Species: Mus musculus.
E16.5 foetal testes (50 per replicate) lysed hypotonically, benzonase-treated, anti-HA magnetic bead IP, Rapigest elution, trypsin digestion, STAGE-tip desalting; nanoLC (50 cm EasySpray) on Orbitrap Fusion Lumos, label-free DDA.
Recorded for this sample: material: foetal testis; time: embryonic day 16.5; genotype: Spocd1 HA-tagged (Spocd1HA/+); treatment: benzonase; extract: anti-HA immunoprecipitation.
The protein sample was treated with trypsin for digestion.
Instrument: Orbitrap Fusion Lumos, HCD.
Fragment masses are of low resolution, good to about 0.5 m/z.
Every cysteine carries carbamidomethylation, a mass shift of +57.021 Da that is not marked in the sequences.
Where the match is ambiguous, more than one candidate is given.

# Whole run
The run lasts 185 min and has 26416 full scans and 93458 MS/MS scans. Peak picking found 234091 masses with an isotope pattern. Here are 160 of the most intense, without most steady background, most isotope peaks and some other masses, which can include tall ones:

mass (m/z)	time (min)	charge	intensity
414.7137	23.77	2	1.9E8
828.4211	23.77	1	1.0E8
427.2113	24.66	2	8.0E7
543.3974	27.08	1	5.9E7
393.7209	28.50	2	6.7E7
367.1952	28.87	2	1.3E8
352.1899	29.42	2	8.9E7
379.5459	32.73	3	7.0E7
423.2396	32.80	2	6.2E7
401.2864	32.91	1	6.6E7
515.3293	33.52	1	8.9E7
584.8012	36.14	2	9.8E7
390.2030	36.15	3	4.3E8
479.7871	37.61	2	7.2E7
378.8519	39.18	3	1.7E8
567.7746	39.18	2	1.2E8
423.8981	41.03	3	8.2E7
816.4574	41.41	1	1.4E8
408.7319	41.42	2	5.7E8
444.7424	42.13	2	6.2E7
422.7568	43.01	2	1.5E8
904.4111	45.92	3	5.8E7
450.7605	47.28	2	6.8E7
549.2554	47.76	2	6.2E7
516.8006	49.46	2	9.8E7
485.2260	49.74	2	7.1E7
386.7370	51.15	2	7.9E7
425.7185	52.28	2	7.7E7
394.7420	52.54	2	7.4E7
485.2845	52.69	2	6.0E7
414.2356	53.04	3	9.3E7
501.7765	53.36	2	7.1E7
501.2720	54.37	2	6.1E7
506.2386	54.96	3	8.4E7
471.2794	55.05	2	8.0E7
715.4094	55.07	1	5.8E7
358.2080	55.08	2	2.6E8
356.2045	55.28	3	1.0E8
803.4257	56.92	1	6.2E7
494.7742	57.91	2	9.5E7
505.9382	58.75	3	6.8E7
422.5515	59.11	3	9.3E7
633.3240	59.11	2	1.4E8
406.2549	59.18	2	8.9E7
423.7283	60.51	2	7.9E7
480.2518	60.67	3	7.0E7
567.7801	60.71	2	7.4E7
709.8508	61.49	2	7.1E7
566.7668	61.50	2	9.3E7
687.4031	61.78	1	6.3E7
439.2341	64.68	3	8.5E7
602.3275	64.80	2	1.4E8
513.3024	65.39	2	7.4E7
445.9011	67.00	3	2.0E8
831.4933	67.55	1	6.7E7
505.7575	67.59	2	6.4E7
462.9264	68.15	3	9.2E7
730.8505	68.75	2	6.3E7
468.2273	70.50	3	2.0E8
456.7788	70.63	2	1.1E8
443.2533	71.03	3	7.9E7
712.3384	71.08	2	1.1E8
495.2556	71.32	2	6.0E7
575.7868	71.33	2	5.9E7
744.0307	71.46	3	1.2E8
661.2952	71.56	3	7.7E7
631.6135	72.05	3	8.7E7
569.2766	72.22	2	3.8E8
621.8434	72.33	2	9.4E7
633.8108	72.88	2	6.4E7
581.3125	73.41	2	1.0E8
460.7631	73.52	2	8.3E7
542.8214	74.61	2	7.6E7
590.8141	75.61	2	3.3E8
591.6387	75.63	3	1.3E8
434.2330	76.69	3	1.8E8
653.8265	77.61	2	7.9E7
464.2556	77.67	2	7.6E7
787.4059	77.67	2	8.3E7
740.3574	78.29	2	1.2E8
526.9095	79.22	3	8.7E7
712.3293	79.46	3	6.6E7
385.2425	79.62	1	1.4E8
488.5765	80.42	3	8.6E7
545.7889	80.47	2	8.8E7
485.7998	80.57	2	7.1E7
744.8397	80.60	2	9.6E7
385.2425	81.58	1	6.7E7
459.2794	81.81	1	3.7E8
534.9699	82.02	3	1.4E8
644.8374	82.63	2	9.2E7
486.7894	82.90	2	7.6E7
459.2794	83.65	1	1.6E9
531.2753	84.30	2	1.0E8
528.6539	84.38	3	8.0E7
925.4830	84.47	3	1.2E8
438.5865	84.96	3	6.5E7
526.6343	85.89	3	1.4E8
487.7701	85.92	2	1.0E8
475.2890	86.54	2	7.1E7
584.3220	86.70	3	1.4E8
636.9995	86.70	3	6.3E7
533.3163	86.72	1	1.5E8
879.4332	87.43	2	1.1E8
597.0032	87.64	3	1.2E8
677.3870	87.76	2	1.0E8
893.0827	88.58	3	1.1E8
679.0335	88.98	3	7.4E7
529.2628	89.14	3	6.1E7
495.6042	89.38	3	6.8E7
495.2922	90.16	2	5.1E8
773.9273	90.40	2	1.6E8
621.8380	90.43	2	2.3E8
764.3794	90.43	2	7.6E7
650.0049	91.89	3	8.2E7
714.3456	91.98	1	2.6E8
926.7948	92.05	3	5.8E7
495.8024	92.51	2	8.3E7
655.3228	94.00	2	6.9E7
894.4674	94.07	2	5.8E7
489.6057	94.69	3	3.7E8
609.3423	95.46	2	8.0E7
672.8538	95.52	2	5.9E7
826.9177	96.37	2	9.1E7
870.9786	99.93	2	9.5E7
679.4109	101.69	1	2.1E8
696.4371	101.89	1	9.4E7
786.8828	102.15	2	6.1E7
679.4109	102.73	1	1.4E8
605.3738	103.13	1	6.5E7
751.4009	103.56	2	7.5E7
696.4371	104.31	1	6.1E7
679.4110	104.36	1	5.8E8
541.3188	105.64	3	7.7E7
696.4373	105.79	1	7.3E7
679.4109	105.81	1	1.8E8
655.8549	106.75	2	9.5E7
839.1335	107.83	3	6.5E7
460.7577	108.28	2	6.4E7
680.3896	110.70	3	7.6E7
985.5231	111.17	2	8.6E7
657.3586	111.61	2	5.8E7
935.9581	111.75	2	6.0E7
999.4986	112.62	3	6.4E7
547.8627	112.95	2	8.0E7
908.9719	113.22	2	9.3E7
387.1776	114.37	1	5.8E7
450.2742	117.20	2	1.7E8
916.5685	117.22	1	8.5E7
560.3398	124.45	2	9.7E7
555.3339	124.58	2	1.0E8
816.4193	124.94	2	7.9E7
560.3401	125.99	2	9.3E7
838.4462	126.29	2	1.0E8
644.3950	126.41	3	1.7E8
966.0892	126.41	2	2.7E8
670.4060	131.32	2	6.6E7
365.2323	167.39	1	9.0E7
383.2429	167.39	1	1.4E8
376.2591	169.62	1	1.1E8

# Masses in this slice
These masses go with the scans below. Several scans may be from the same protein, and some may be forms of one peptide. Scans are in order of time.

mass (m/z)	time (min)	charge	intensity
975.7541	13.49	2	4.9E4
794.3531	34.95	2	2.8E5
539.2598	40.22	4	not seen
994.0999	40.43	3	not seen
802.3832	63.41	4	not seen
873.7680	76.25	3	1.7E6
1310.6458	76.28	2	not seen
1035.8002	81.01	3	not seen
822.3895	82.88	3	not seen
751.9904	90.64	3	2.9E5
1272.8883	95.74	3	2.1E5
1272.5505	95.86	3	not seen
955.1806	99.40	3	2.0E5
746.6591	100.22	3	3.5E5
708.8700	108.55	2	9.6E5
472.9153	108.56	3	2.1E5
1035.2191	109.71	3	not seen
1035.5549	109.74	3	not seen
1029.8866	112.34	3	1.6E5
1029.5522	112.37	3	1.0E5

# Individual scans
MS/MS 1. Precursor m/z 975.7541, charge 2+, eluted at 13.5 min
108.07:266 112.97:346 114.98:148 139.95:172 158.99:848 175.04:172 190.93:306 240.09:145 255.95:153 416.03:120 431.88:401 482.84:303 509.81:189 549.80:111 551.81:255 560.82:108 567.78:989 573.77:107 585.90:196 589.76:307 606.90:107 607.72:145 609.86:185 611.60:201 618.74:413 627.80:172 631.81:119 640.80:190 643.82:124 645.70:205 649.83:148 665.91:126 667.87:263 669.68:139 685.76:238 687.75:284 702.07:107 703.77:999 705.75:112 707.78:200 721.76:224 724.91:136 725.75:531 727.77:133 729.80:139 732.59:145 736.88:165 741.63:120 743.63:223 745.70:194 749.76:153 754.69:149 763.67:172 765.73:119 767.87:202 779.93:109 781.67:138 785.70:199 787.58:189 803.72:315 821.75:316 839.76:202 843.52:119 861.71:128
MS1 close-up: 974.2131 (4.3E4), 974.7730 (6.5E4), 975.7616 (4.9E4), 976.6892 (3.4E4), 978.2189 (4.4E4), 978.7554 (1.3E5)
Ions assigned: nothing assigned
ID: no peptide assigned

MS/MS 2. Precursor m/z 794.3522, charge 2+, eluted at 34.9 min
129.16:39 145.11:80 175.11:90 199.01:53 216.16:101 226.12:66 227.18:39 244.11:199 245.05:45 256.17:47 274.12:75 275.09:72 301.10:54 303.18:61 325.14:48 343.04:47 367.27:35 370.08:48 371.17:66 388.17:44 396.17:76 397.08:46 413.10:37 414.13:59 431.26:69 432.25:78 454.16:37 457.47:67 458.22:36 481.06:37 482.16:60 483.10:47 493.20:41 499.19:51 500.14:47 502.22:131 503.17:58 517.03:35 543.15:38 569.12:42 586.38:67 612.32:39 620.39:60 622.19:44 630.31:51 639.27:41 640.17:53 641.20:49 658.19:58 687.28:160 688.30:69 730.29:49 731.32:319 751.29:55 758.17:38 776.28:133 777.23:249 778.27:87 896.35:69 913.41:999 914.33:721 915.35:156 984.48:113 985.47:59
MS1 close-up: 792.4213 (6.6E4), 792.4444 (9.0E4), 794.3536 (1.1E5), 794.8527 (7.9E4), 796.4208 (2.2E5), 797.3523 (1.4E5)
Ions assigned:
- 913.41: y8
- 914.33: y8 M+1
- 244.11: b2
- 687.28: y6
- 502.22: y4
- 984.48: y9
- 216.16: a2
- 175.11: y1
- 431.26: y3
- 688.30: y6 M+1
- 371.17: b4-NH3
- 226.12: b2-H2O
- 303.18: y2
- 985.47: y9 M+1
- 658.19: b7-NH3
- 503.17: y4 M+1
- 301.10: b3
- 499.19: b5-H2O
- 630.31: y5
- 370.08: b4-H2O
- 388.17: b4
- 612.32: y5-H2O
ID: NEGSESAPEGQAQQR
Estimated probability: 99%

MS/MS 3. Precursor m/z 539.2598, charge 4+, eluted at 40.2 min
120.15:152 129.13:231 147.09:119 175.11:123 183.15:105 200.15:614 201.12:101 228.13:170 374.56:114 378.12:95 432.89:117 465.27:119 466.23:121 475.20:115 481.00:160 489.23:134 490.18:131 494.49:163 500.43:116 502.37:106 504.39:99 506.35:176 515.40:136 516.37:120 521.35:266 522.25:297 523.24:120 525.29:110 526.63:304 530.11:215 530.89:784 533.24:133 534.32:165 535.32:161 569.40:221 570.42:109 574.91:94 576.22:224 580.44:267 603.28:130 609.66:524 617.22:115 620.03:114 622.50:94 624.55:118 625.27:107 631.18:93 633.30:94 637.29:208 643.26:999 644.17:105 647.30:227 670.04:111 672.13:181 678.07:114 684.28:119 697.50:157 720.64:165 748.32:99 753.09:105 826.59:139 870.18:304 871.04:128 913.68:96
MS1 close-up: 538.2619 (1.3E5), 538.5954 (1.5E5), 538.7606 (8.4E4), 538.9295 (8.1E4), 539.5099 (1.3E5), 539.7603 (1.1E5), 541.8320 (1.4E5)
Ions assigned:
- 643.26: y18 3+
- 530.89: b10 2+
- 200.15: a2
- 609.66: y17 3+
- 870.18: y16 2+
- 647.30: y6
- 576.22: y5
- 228.13: b2
- 697.50: y13 2+
- 826.59: y15 2+
- 489.23: y4
- 175.11: y1
- 748.32: y7
- 913.68: y17 2+
ID: NLTSSEETKADETTASGKER
Estimated probability: 99%

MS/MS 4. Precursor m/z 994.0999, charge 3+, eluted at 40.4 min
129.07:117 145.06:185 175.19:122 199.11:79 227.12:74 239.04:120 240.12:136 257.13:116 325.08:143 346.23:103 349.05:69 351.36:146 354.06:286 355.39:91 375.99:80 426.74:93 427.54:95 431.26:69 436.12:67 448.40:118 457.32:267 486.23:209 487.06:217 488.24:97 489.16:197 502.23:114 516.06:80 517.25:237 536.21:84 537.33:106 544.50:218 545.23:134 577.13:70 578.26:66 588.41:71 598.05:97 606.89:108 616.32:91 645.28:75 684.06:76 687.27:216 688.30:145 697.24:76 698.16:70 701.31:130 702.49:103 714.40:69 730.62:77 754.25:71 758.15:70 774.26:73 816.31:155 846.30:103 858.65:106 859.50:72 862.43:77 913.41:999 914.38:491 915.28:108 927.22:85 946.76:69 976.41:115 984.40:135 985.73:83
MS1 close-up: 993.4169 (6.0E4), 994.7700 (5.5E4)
Relative to scan 2, this peptide measures about 1392.59 Da heavier. The peaks in common include scan 2's y1, y3, y4, y6, y8 and y9.
Ions assigned:
- 913.41: y8
- 914.38: y8 M+1
- 354.06: b3-NH3
- 457.32: y8 2+
- 687.27: y6
- 816.31: y7
- 984.40: y9
- 175.19: y1
- 239.04: b2-H2O
- 257.13: b2
- 502.23: y4
- 858.65: y16 2+
- 846.30: b7-NH3
- 536.21: y10 2+
- 697.24: b12 2+
- 645.28: b5-NH3
- 754.25: b13 2+
- 431.26: y3
ID: QQNYQNSESGEKNEGSESAPEGQAQQR
Estimated probability: 90%

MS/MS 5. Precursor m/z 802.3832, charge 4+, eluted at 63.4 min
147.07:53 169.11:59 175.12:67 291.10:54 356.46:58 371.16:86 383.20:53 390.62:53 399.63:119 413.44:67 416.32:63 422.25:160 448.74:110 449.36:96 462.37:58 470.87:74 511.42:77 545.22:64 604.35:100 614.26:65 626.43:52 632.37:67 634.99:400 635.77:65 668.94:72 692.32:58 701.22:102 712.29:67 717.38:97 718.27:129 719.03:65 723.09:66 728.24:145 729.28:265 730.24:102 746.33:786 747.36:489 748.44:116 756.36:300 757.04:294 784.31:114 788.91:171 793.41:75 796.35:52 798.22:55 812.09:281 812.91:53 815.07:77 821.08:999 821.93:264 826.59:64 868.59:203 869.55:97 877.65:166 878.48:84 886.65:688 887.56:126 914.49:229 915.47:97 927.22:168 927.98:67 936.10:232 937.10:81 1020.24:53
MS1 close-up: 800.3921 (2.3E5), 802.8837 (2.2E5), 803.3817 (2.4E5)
Ions assigned:
- 821.08: y16 2+
- 746.33: b6
- 886.65: y17 2+
- 747.36: b6 M+1
- 634.99: y12 2+
- 756.36: y15 2+ or y22 3+
- 812.09: y16-H2O 2+
- 729.28: b6-NH3
- 936.10: y18 2+
- 788.91: y23 3+
- 422.25: b7 2+
- 728.24: b6-H2O or y14 2+
- 718.27: b13 2+ or a6
- 730.24: b6-NH3 M+1
- 604.35: b11 2+ or a5
- 371.16: y3
- 470.87: b8 2+
- 668.94: b12 2+
- 175.12: y1
- 632.37: b5
- 712.29: y6
- 614.26: b5-H2O
- 545.22: b4
- 692.32: y13 2+
ID: RPQYSNPPVQ(-nh3)GEVMEGADNQGAGEQGRPVR
Estimated probability: 60%
Runners-up: RPQYSN(-nh3)PPVQGEVMEGADNQGAGEQGRPVR (confidence 5%)
The doubt is over which residue is modified.

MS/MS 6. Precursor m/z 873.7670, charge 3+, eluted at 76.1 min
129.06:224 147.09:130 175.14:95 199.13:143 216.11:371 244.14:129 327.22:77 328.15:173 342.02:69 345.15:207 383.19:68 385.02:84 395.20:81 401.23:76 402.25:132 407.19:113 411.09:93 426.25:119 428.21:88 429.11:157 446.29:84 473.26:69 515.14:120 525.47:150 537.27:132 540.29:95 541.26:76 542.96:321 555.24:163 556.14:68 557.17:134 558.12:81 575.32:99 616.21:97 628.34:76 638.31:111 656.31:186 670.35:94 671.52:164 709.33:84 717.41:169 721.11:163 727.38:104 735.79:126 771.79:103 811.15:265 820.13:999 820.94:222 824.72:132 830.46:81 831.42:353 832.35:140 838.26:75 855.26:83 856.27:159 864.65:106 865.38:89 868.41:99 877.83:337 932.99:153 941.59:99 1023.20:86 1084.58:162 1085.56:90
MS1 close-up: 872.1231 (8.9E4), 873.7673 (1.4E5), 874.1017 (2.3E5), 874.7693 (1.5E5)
Ions assigned:
- 820.13: y15 2+
- 216.11: b2
- 831.42: y7
- 877.83: y16 2+
- 542.96: y10 2+
- 345.15: b3
- 717.41: y6
- 671.52: y12 2+
- 721.11: y13 2+
- 1084.58: y10
- 429.11: b4-NH3
- 832.35: y7 M+1
- 557.17: b5-H2O
- 402.25: y3
- 575.32: b5
- 941.59: y17 2+
- 175.14: y1
- 1085.56: y10 M+1
- 428.21: b4-H2O
- 1023.20: y18 2+
- 446.29: b4
- 327.22: b3-H2O
- 628.34: y17 3+
- 838.26: a7
ID: TNETEYQDPTVKEPGVNTTLQVR
Estimated probability: 99%

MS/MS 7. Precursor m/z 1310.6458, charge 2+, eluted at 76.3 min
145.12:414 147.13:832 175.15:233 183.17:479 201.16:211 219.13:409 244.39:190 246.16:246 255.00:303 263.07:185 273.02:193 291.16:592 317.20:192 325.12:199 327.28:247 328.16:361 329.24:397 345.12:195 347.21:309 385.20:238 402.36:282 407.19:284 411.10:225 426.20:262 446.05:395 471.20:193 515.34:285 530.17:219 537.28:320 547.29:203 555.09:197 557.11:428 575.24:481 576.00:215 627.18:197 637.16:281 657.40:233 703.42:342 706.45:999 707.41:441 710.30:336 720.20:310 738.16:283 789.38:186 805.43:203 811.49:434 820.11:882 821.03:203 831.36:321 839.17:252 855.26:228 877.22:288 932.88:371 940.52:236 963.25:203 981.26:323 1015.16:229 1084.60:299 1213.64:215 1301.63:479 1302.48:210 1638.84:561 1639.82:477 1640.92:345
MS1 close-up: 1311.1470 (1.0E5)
Ions assigned:
- 820.11: y15 2+
- 1638.84: y15
- 575.24: b5
- 1639.82: y15 M+1
- 557.11: b5-H2O
- 446.05: b4
- 981.26: b8
- 831.36: y7
- 720.20: b6-H2O
- 1084.60: y10
- 515.34: y4
- 738.16: b6
- 385.20: y3-NH3
- 175.15: y1
- 1213.64: y11
- 963.25: b8-H2O
- 345.12: b3
- 317.20: a3
ID: TNETEYQDPTVKEPGVNTTLQVR picked at isotope +1
Estimated probability: 99%

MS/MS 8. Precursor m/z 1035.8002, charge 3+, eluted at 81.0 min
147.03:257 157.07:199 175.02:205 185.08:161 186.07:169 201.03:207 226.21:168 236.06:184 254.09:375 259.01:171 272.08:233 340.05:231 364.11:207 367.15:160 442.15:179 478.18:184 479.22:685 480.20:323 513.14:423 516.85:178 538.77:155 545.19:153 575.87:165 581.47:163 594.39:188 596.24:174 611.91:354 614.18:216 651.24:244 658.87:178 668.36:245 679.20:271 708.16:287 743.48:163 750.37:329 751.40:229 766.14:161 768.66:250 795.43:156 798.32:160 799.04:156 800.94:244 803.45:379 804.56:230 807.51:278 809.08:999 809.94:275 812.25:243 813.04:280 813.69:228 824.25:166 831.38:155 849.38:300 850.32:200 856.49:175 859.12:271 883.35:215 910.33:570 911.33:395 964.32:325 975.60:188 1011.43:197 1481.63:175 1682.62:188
Ions assigned:
- 809.08: y7
- 479.22: y4
- 910.33: y8
- 911.33: y8 M+1
- 750.37: b7
- 964.32: b9
- 849.38: b8
- 708.16: y6
- 813.04: y15 2+
- 809.94: y7 M+1
- 679.20: b6
- 651.24: a6
- 340.05: b6 2+
- 201.03: b2
- 175.02: y1
- 850.32: b8 M+1
- 157.07: y1-H2O
- 1011.43: y9
- 594.39: y5
- 1481.63: b14
- 824.25: b16-H2O 2+
- 831.38: b8-H2O
ID: EALDIHAVDGTTEEPSSLQTTTTNDSGCR
Estimated probability: 99%

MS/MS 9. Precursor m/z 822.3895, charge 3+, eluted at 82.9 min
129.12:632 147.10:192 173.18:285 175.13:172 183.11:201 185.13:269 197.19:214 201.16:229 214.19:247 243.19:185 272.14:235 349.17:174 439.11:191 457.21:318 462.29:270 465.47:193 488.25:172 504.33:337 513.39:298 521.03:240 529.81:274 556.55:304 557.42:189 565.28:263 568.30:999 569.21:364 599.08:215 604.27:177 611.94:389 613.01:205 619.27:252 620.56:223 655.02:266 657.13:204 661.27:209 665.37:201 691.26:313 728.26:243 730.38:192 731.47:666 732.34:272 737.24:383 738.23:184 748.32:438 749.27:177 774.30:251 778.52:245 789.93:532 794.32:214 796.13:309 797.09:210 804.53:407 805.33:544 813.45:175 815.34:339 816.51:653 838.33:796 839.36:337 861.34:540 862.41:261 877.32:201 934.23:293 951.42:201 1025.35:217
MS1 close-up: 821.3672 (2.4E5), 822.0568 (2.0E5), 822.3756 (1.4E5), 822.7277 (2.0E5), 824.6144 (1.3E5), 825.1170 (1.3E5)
Ions assigned:
- 568.30: y10 2+
- 838.33: y7
- 611.94: y11 2+
- 737.24: y6
- 839.36: y7 M+1
- 529.81: b9 2+
- 462.29: y4
- 565.28: b10 2+
- 728.26: b6
- 665.37: b12 2+
- 951.42: y8
- 465.47: b8 2+
- 243.19: b2
- 738.23: y6 M+1
- 349.17: y3
- 175.13: y1
ID: NKQEDLNSEALSPSITCDLSSR picked at isotope +1
Estimated probability: 95%

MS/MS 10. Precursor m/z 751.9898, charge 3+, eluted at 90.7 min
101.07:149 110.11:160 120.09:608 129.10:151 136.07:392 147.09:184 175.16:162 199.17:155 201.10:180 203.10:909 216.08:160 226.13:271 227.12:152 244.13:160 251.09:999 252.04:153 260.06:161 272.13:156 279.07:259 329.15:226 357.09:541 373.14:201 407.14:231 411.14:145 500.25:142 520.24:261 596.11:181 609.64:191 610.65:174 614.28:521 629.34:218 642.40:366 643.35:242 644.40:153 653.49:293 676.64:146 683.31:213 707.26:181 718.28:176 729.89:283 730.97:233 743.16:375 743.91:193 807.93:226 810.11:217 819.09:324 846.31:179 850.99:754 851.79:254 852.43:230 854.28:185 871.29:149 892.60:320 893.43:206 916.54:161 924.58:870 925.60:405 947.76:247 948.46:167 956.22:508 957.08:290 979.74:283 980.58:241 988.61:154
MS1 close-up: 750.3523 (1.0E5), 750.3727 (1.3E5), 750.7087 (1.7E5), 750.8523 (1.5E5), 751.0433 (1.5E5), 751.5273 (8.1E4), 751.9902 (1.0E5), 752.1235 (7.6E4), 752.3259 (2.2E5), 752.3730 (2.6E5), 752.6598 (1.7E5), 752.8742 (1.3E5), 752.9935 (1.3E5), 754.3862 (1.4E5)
Ions assigned:
- 251.09: a2
- 924.58: y15 2+
- 850.99: y14 2+
- 120.09: imm. F
- 136.07: imm. Y
- 520.24: y4
- 279.07: b2
- 407.14: b3
- 683.31: y5
- 373.14: y3
- 707.26: y11 2+
- 846.31: y6
- 175.16: y1
- 110.11: imm. H
- 272.13: y2
- 988.61: y16 2+
ID: FMQFSSLEHDGEYYM(ox)TPR
Estimated probability: 99%

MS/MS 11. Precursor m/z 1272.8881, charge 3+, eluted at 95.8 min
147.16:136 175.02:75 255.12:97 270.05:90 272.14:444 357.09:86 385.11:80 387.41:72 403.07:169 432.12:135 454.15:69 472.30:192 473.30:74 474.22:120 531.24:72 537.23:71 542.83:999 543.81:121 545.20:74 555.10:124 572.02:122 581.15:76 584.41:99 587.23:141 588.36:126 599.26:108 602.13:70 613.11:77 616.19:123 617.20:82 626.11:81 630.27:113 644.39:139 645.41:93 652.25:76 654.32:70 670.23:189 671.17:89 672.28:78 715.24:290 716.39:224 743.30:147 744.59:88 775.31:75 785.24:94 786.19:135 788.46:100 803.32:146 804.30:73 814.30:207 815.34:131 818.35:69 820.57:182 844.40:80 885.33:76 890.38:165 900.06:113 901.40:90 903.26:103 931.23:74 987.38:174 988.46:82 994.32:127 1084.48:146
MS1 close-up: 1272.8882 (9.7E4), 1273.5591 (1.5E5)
Ions assigned:
- 542.83: y10 2+
- 272.14: y2
- 814.30: b8
- 472.30: y4
- 987.38: y9
- 890.38: y8
- 743.30: b7
- 803.32: y7
- 1084.48: y10
- 587.23: y5
- 815.34: b8 M+1
- 630.27: b6
- 255.12: y2-NH3
- 270.05: b3
- 988.46: y9 M+1
- 385.11: y3
- 175.02: y1
- 473.30: y4 M+1
- 804.30: y7 M+1
- 454.15: y4-H2O
ID: VVAACELAPGESALDDCAPSGDSQSDEPPSSEDSLPR picked at isotope +1
Estimated probability: 90%

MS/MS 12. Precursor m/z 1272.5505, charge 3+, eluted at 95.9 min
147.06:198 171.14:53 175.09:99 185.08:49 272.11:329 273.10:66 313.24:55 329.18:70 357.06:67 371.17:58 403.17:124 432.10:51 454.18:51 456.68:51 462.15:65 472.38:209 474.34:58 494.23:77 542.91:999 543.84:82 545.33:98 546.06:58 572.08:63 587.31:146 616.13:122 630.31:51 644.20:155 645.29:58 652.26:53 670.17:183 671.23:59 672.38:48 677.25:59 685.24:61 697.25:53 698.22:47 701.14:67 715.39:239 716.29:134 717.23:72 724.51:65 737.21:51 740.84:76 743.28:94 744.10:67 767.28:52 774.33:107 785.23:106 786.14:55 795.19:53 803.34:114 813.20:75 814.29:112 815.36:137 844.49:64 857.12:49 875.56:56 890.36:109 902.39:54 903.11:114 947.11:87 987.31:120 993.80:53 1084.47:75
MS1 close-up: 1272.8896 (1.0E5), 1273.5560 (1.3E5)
Ions assigned:
- 542.91: y10 2+
- 272.11: y2
- 715.39: a7
- 472.38: y4
- 587.31: y5
- 716.29: y6
- 987.31: y9
- 803.34: y7
- 814.29: b8
- 890.36: y8
- 785.23: y7-H2O
- 175.09: y1
- 743.28: b7
- 494.23: y9 2+
- 1084.47: y10
- 717.23: y6 M+1
- 786.14: y7-H2O M+1
- 993.80: y19 2+
- 454.18: y4-H2O
- 630.31: b6
ID: VVAACELAPGESALDDCAPSGDSQSDEPPSSEDSLPR
Estimated probability: 90%

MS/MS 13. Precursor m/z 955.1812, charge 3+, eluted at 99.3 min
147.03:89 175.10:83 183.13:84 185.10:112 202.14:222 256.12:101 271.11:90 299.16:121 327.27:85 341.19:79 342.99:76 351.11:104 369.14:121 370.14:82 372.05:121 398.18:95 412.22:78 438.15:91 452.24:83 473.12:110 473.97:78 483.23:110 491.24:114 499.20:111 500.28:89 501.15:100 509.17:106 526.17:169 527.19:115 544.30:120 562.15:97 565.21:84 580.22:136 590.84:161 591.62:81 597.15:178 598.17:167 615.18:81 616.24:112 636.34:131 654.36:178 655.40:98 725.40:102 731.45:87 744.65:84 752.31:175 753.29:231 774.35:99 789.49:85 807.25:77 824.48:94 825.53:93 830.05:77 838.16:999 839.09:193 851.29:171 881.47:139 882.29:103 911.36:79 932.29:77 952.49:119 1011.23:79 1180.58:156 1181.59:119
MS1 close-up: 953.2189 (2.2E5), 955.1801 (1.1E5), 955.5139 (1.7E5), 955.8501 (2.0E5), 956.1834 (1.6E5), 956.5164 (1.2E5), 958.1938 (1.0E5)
Ions assigned:
- 202.14: b2
- 590.84: y11 2+
- 1180.58: y11
- 881.47: y17 2+
- 544.30: b6-H2O
- 1181.59: y11 M+1
- 491.24: b5
- 185.10: b2-NH3
- 774.35: y7
- 562.15: b6
- 271.11: b3-H2O
- 789.49: y15 2+
- 744.65: y22 3+
- 175.10: y1
- 1011.23: y20 2+
- 932.29: y18 2+
ID: NSSTTAAPLGTTLAVQAVPTAHSIVQATR
Estimated probability: 90%

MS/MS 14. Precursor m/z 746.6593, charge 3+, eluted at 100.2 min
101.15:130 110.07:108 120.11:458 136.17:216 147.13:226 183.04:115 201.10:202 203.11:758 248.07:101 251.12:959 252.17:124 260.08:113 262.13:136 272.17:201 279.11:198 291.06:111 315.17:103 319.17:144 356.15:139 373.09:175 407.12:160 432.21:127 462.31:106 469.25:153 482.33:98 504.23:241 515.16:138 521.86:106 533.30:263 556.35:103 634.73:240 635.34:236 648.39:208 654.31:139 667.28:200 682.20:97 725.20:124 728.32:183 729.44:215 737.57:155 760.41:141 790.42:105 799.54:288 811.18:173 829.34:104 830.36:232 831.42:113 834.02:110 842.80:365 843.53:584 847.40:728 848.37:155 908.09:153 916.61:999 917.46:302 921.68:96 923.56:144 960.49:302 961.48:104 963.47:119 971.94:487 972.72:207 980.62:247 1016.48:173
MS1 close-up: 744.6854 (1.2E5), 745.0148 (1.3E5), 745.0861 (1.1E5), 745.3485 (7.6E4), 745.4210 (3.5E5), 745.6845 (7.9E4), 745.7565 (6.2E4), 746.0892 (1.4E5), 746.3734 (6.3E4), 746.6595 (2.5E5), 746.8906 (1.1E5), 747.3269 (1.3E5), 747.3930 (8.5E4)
Against scan 10, this peptide measures about 15.99 Da lighter. Shared peaks include scan 10's b2, b3, y2 and y3. Moved by the same mass, divided by the ion's charge: scan 10's y4 to 504.23, y5 to 667.28, y6 to 830.36, y14 2+ to 842.80, y15 2+ to 916.61.
Ions assigned:
- 916.61: y15 2+
- 251.12: a2
- 120.11: imm. F
- 842.80: y14 2+
- 799.54: y13 2+
- 980.62: y16 2+
- 504.23: y4
- 634.73: y10 2+
- 830.36: y6
- 136.17: imm. Y
- 272.17: y2
- 667.28: y5
- 279.11: b2
- 728.32: b6
- 373.09: y3
- 1016.48: y8
- 407.12: b3
- 356.15: y3-NH3
- 831.42: y6 M+1
- 110.07: imm. H
ID: FMQFSSLEHDGEYYMTPR
Estimated probability: 99%

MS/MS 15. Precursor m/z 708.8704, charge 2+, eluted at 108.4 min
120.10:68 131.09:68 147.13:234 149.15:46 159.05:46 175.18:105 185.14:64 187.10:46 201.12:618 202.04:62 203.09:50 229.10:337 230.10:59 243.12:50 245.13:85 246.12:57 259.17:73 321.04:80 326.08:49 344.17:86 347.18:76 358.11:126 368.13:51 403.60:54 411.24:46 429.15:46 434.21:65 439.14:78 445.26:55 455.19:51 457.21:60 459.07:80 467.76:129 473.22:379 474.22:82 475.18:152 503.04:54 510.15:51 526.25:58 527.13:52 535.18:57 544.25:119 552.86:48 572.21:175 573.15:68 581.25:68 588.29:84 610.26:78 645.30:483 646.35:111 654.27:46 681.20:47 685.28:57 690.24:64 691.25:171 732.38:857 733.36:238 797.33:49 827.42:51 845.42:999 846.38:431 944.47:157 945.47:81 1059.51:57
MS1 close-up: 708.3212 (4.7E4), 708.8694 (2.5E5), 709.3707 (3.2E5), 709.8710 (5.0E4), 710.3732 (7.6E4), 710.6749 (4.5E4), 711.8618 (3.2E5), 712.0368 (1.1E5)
Ions assigned:
- 845.42: y8
- 732.38: y7
- 201.12: a2
- 645.30: y6
- 846.38: y8 M+1
- 473.22: b4
- 229.10: b2
- 733.36: y7 M+1
- 572.21: b5
- 944.47: y9
- 475.18: y4
- 358.11: b3
- 544.25: a5
- 646.35: y6 M+1
- 175.18: y1
- 588.29: y5
- 474.22: b4 M+1
- 945.47: y9 M+1
- 347.18: y3
- 573.15: b5 M+1
- 457.21: y4-H2O
- 246.12: y2
- 1059.51: y10
- 685.28: b6
- 455.19: b4-H2O
- 827.42: y8-H2O
ID: DIEDVLSGIQTAR
Estimated probability: 99%

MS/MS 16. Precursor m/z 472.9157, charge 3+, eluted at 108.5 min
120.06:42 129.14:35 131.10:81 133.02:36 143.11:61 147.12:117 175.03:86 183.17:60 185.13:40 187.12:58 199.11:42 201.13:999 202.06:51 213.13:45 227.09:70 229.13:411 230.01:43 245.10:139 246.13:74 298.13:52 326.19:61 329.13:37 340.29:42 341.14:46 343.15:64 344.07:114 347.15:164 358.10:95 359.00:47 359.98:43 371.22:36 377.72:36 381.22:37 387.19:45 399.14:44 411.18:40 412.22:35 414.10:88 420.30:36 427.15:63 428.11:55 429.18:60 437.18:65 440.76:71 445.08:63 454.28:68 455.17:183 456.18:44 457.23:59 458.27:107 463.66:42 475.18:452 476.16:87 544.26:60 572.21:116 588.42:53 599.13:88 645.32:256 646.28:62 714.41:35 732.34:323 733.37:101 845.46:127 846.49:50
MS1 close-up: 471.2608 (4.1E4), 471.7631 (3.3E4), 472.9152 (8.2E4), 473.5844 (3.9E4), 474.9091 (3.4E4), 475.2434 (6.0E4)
The same neutral mass as scan 15, in a different charge state and at about the same time. Recurring here: that scan's b5, y1, y3, y4, y5, y6, y7 and y8.
Ions assigned:
- 201.13: a2
- 475.18: y4
- 229.13: b2
- 732.34: y7
- 645.32: y6
- 455.17: b4-H2O
- 347.15: y3
- 845.46: y8
- 572.21: b5
- 458.27: y4-NH3
- 733.37: y7 M+1
- 358.10: b3
- 476.16: y4 M+1
- 175.03: y1
- 343.15: b6 2+
- 646.28: y6 M+1
- 457.23: y4-H2O
- 588.42: y5
- 846.49: y8 M+1
- 456.18: b4-H2O M+1
- 329.13: y3-H2O
ID: DIEDVLSGIQTAR
Estimated probability: 99%

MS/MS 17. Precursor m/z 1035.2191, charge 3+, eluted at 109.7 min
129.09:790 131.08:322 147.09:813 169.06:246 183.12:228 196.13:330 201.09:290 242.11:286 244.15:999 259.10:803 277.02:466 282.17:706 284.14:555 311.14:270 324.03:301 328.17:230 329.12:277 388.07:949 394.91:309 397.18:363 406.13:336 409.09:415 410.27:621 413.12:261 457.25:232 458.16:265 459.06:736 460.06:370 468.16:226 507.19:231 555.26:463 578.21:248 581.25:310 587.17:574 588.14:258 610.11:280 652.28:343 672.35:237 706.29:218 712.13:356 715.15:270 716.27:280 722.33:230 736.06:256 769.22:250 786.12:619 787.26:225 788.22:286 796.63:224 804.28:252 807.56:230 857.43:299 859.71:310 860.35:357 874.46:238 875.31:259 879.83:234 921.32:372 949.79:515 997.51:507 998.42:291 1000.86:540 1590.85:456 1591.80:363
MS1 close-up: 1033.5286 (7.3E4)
Ions assigned:
- 244.15: y2
- 388.07: b3-H2O
- 147.09: y1
- 129.09: y1-H2O
- 459.06: b4-H2O
- 587.17: b5-H2O
- 1000.86: y19 2+
- 997.51: y9
- 277.02: b2
- 1590.85: y15
- 1591.80: y15 M+1
- 860.35: y16 2+
- 712.13: y13 2+
- 406.13: b3
- 998.42: y9 M+1
- 716.27: b6-NH3
- 715.15: b6-H2O
- 458.16: y4
- 875.31: b8
- 804.28: b7
- 672.35: y6
- 328.17: y3-NH3
ID: EM(ox)EAQQAALDPALKPAPLSQPDLTILTPK picked at isotope +1
Estimated probability: 90%

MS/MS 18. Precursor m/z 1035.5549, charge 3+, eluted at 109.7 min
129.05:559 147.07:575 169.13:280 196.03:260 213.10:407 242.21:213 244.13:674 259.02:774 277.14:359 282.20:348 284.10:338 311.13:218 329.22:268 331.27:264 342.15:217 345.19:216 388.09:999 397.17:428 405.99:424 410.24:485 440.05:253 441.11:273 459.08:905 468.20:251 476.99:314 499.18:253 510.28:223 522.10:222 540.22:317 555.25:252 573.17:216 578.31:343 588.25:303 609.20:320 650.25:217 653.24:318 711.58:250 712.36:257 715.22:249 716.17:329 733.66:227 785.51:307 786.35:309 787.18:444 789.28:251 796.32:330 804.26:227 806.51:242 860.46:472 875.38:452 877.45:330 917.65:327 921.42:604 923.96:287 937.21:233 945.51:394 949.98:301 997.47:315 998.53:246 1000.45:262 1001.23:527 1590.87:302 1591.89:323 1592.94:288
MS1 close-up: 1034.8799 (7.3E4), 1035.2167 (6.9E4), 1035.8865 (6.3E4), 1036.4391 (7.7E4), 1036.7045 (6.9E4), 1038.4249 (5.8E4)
Ions assigned:
- 388.09: b3-H2O
- 459.08: b4-H2O
- 259.02: b2-H2O
- 244.13: y2
- 147.07: y1
- 129.05: y1-H2O
- 860.46: y16 2+
- 875.38: b8
- 405.99: b3
- 277.14: b2
- 796.32: y15 2+ or b15-H2O 2+
- 997.47: y9
- 476.99: b4
- 785.51: y7
- 1590.87: y15
- 441.11: y4-NH3
- 1000.45: y19 2+
- 712.36: y13 2+
- 499.18: y9 2+
- 715.22: b6-H2O
- 998.53: y9 M+1
- 804.26: b7
- 345.19: y3
ID: EM(ox)EAQQAALDPALKPAPLSQPDLTILTPK picked at isotope +2
Estimated probability: 95%

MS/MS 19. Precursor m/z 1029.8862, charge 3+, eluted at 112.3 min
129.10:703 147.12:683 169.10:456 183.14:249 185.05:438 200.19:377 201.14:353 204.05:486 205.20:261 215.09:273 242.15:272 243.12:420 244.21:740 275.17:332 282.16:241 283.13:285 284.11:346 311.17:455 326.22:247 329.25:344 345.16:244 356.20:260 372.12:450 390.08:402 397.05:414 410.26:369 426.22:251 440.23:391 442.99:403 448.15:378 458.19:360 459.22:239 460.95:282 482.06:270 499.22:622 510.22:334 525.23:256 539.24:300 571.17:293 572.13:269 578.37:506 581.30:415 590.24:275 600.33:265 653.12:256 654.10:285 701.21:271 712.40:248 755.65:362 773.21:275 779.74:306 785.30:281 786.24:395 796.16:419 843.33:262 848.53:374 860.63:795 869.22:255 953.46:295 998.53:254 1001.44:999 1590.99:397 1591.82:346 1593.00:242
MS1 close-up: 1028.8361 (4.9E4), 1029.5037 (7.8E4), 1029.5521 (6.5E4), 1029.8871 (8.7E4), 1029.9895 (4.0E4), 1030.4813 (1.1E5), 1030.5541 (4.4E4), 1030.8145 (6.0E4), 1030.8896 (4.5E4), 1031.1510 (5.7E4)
Ions assigned:
- 244.21: y2
- 129.10: y1-H2O
- 147.12: y1
- 372.12: b3-H2O
- 243.12: b2-H2O
- 796.16: y15 2+
- 390.08: b3
- 1590.99: y15
- 458.19: y4
- 1591.82: y15 M+1
- 590.24: b5
- 701.21: b6-NH3
- 843.33: b8-NH3
- 345.16: y3
ID: EMEAQ(deam)QAALDPALKPAPLSQPDLTILTPK
Estimated probability: 45%
Runners-up: EMEAQQAALDPALKPAPLSQPDLTILTPK picked at isotope +1 (confidence 40%)
The 1 Da shift has two readings: isotope or deamidation.

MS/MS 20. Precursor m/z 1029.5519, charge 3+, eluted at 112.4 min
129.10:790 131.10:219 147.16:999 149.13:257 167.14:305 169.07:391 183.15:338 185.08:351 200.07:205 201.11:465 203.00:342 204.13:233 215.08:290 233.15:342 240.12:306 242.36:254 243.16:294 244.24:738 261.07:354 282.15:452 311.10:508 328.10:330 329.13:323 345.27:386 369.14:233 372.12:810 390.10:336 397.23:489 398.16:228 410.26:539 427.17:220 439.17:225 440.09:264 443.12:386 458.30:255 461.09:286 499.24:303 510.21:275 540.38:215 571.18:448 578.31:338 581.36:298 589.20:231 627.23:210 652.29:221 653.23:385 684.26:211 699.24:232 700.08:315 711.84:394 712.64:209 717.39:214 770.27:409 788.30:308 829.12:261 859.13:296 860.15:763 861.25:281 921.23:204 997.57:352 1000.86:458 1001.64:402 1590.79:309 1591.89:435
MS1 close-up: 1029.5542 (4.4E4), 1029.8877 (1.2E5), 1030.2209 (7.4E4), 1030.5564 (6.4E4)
Ions assigned:
- 147.16: y1
- 372.12: b3-H2O
- 129.10: y1-H2O
- 860.15: y16 2+
- 244.24: y2
- 1000.86: y19 2+
- 443.12: b4-H2O
- 345.27: y3
- 261.07: b2
- 997.57: y9
- 233.15: a2
- 390.10: b3
- 1590.79: y15
- 788.30: b7
- 243.16: b2-H2O
- 461.09: b4
- 458.30: y4
- 699.24: b6-H2O
- 589.20: b5
- 131.10: b2 2+
- 717.39: b6
ID: EMEAQQAALDPALKPAPLSQPDLTILTPK
Estimated probability: 99%

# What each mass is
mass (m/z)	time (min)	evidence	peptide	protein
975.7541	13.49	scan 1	unassigned	-
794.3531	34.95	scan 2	NEGSESAPEGQAQQR	Ybx1
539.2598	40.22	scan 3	NLTSSEETKADETTASGKER	Cux1
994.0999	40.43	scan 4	QQNYQNSESGEKNEGSESAPEGQAQQR	Ybx1
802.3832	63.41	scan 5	RPQYSNPPVQ(-nh3)GEVMEGADNQGAGEQGRPVR (uncertain)	Ybx1, if the peptide is right
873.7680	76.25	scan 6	TNETEYQDPTVKEPGVNTTLQVR	Micu2
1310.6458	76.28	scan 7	TNETEYQDPTVKEPGVNTTLQVR picked at isotope +1	Micu2
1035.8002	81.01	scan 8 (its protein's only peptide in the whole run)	EALDIHAVDGTTEEPSSLQTTTTNDSGCR	Mga (rests on one peptide)
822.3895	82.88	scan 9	NKQEDLNSEALSPSITCDLSSR picked at isotope +1	Atf7ip
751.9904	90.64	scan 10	FMQFSSLEHDGEYYM(ox)TPR	Micu2
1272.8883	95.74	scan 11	VVAACELAPGESALDDCAPSGDSQSDEPPSSEDSLPR picked at isotope +1	Atf7ip
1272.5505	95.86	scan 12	VVAACELAPGESALDDCAPSGDSQSDEPPSSEDSLPR	Atf7ip
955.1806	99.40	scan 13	NSSTTAAPLGTTLAVQAVPTAHSIVQATR	Atf7ip
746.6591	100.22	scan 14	FMQFSSLEHDGEYYMTPR	Micu2
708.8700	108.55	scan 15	DIEDVLSGIQTAR	Micu2
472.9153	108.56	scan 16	DIEDVLSGIQTAR	Micu2
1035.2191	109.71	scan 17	EM(ox)EAQQAALDPALKPAPLSQPDLTILTPK picked at isotope +1	Cux1
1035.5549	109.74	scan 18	EM(ox)EAQQAALDPALKPAPLSQPDLTILTPK picked at isotope +2	Cux1
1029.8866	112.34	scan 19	EMEAQ(deam)QAALDPALKPAPLSQPDLTILTPK (uncertain)	Cux1
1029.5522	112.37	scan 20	EMEAQQAALDPALKPAPLSQPDLTILTPK	Cux1

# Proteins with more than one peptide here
- Scans 2 and 4: 2 peptides of Y-box-binding protein 1 (Ybx1, P62960). These scans cover residues 157-183 of its 322 residues. Scan 5 may belong here too.
- Scans 3, 17, 18, 19 and 20: 2 peptides of Homeobox protein cut-like 1 (Cux1, P53564). These scans cover residues 714-742 and 832-851 of its 1515 residues.
- Scans 6, 7, 10, 14, 15 and 16: 3 peptides of Calcium uptake protein 2, mitochondrial (Micu2, Q8CD10). These scans cover residues 87-104, 128-140 and 212-234 of its 432 residues.
- Scans 9, 11, 12 and 13: 3 peptides of Activating transcription factor 7-interacting protein 1 (Atf7ip, Q7TT18). These scans cover residues 101-122, 266-302 and 892-920 of its 1306 residues.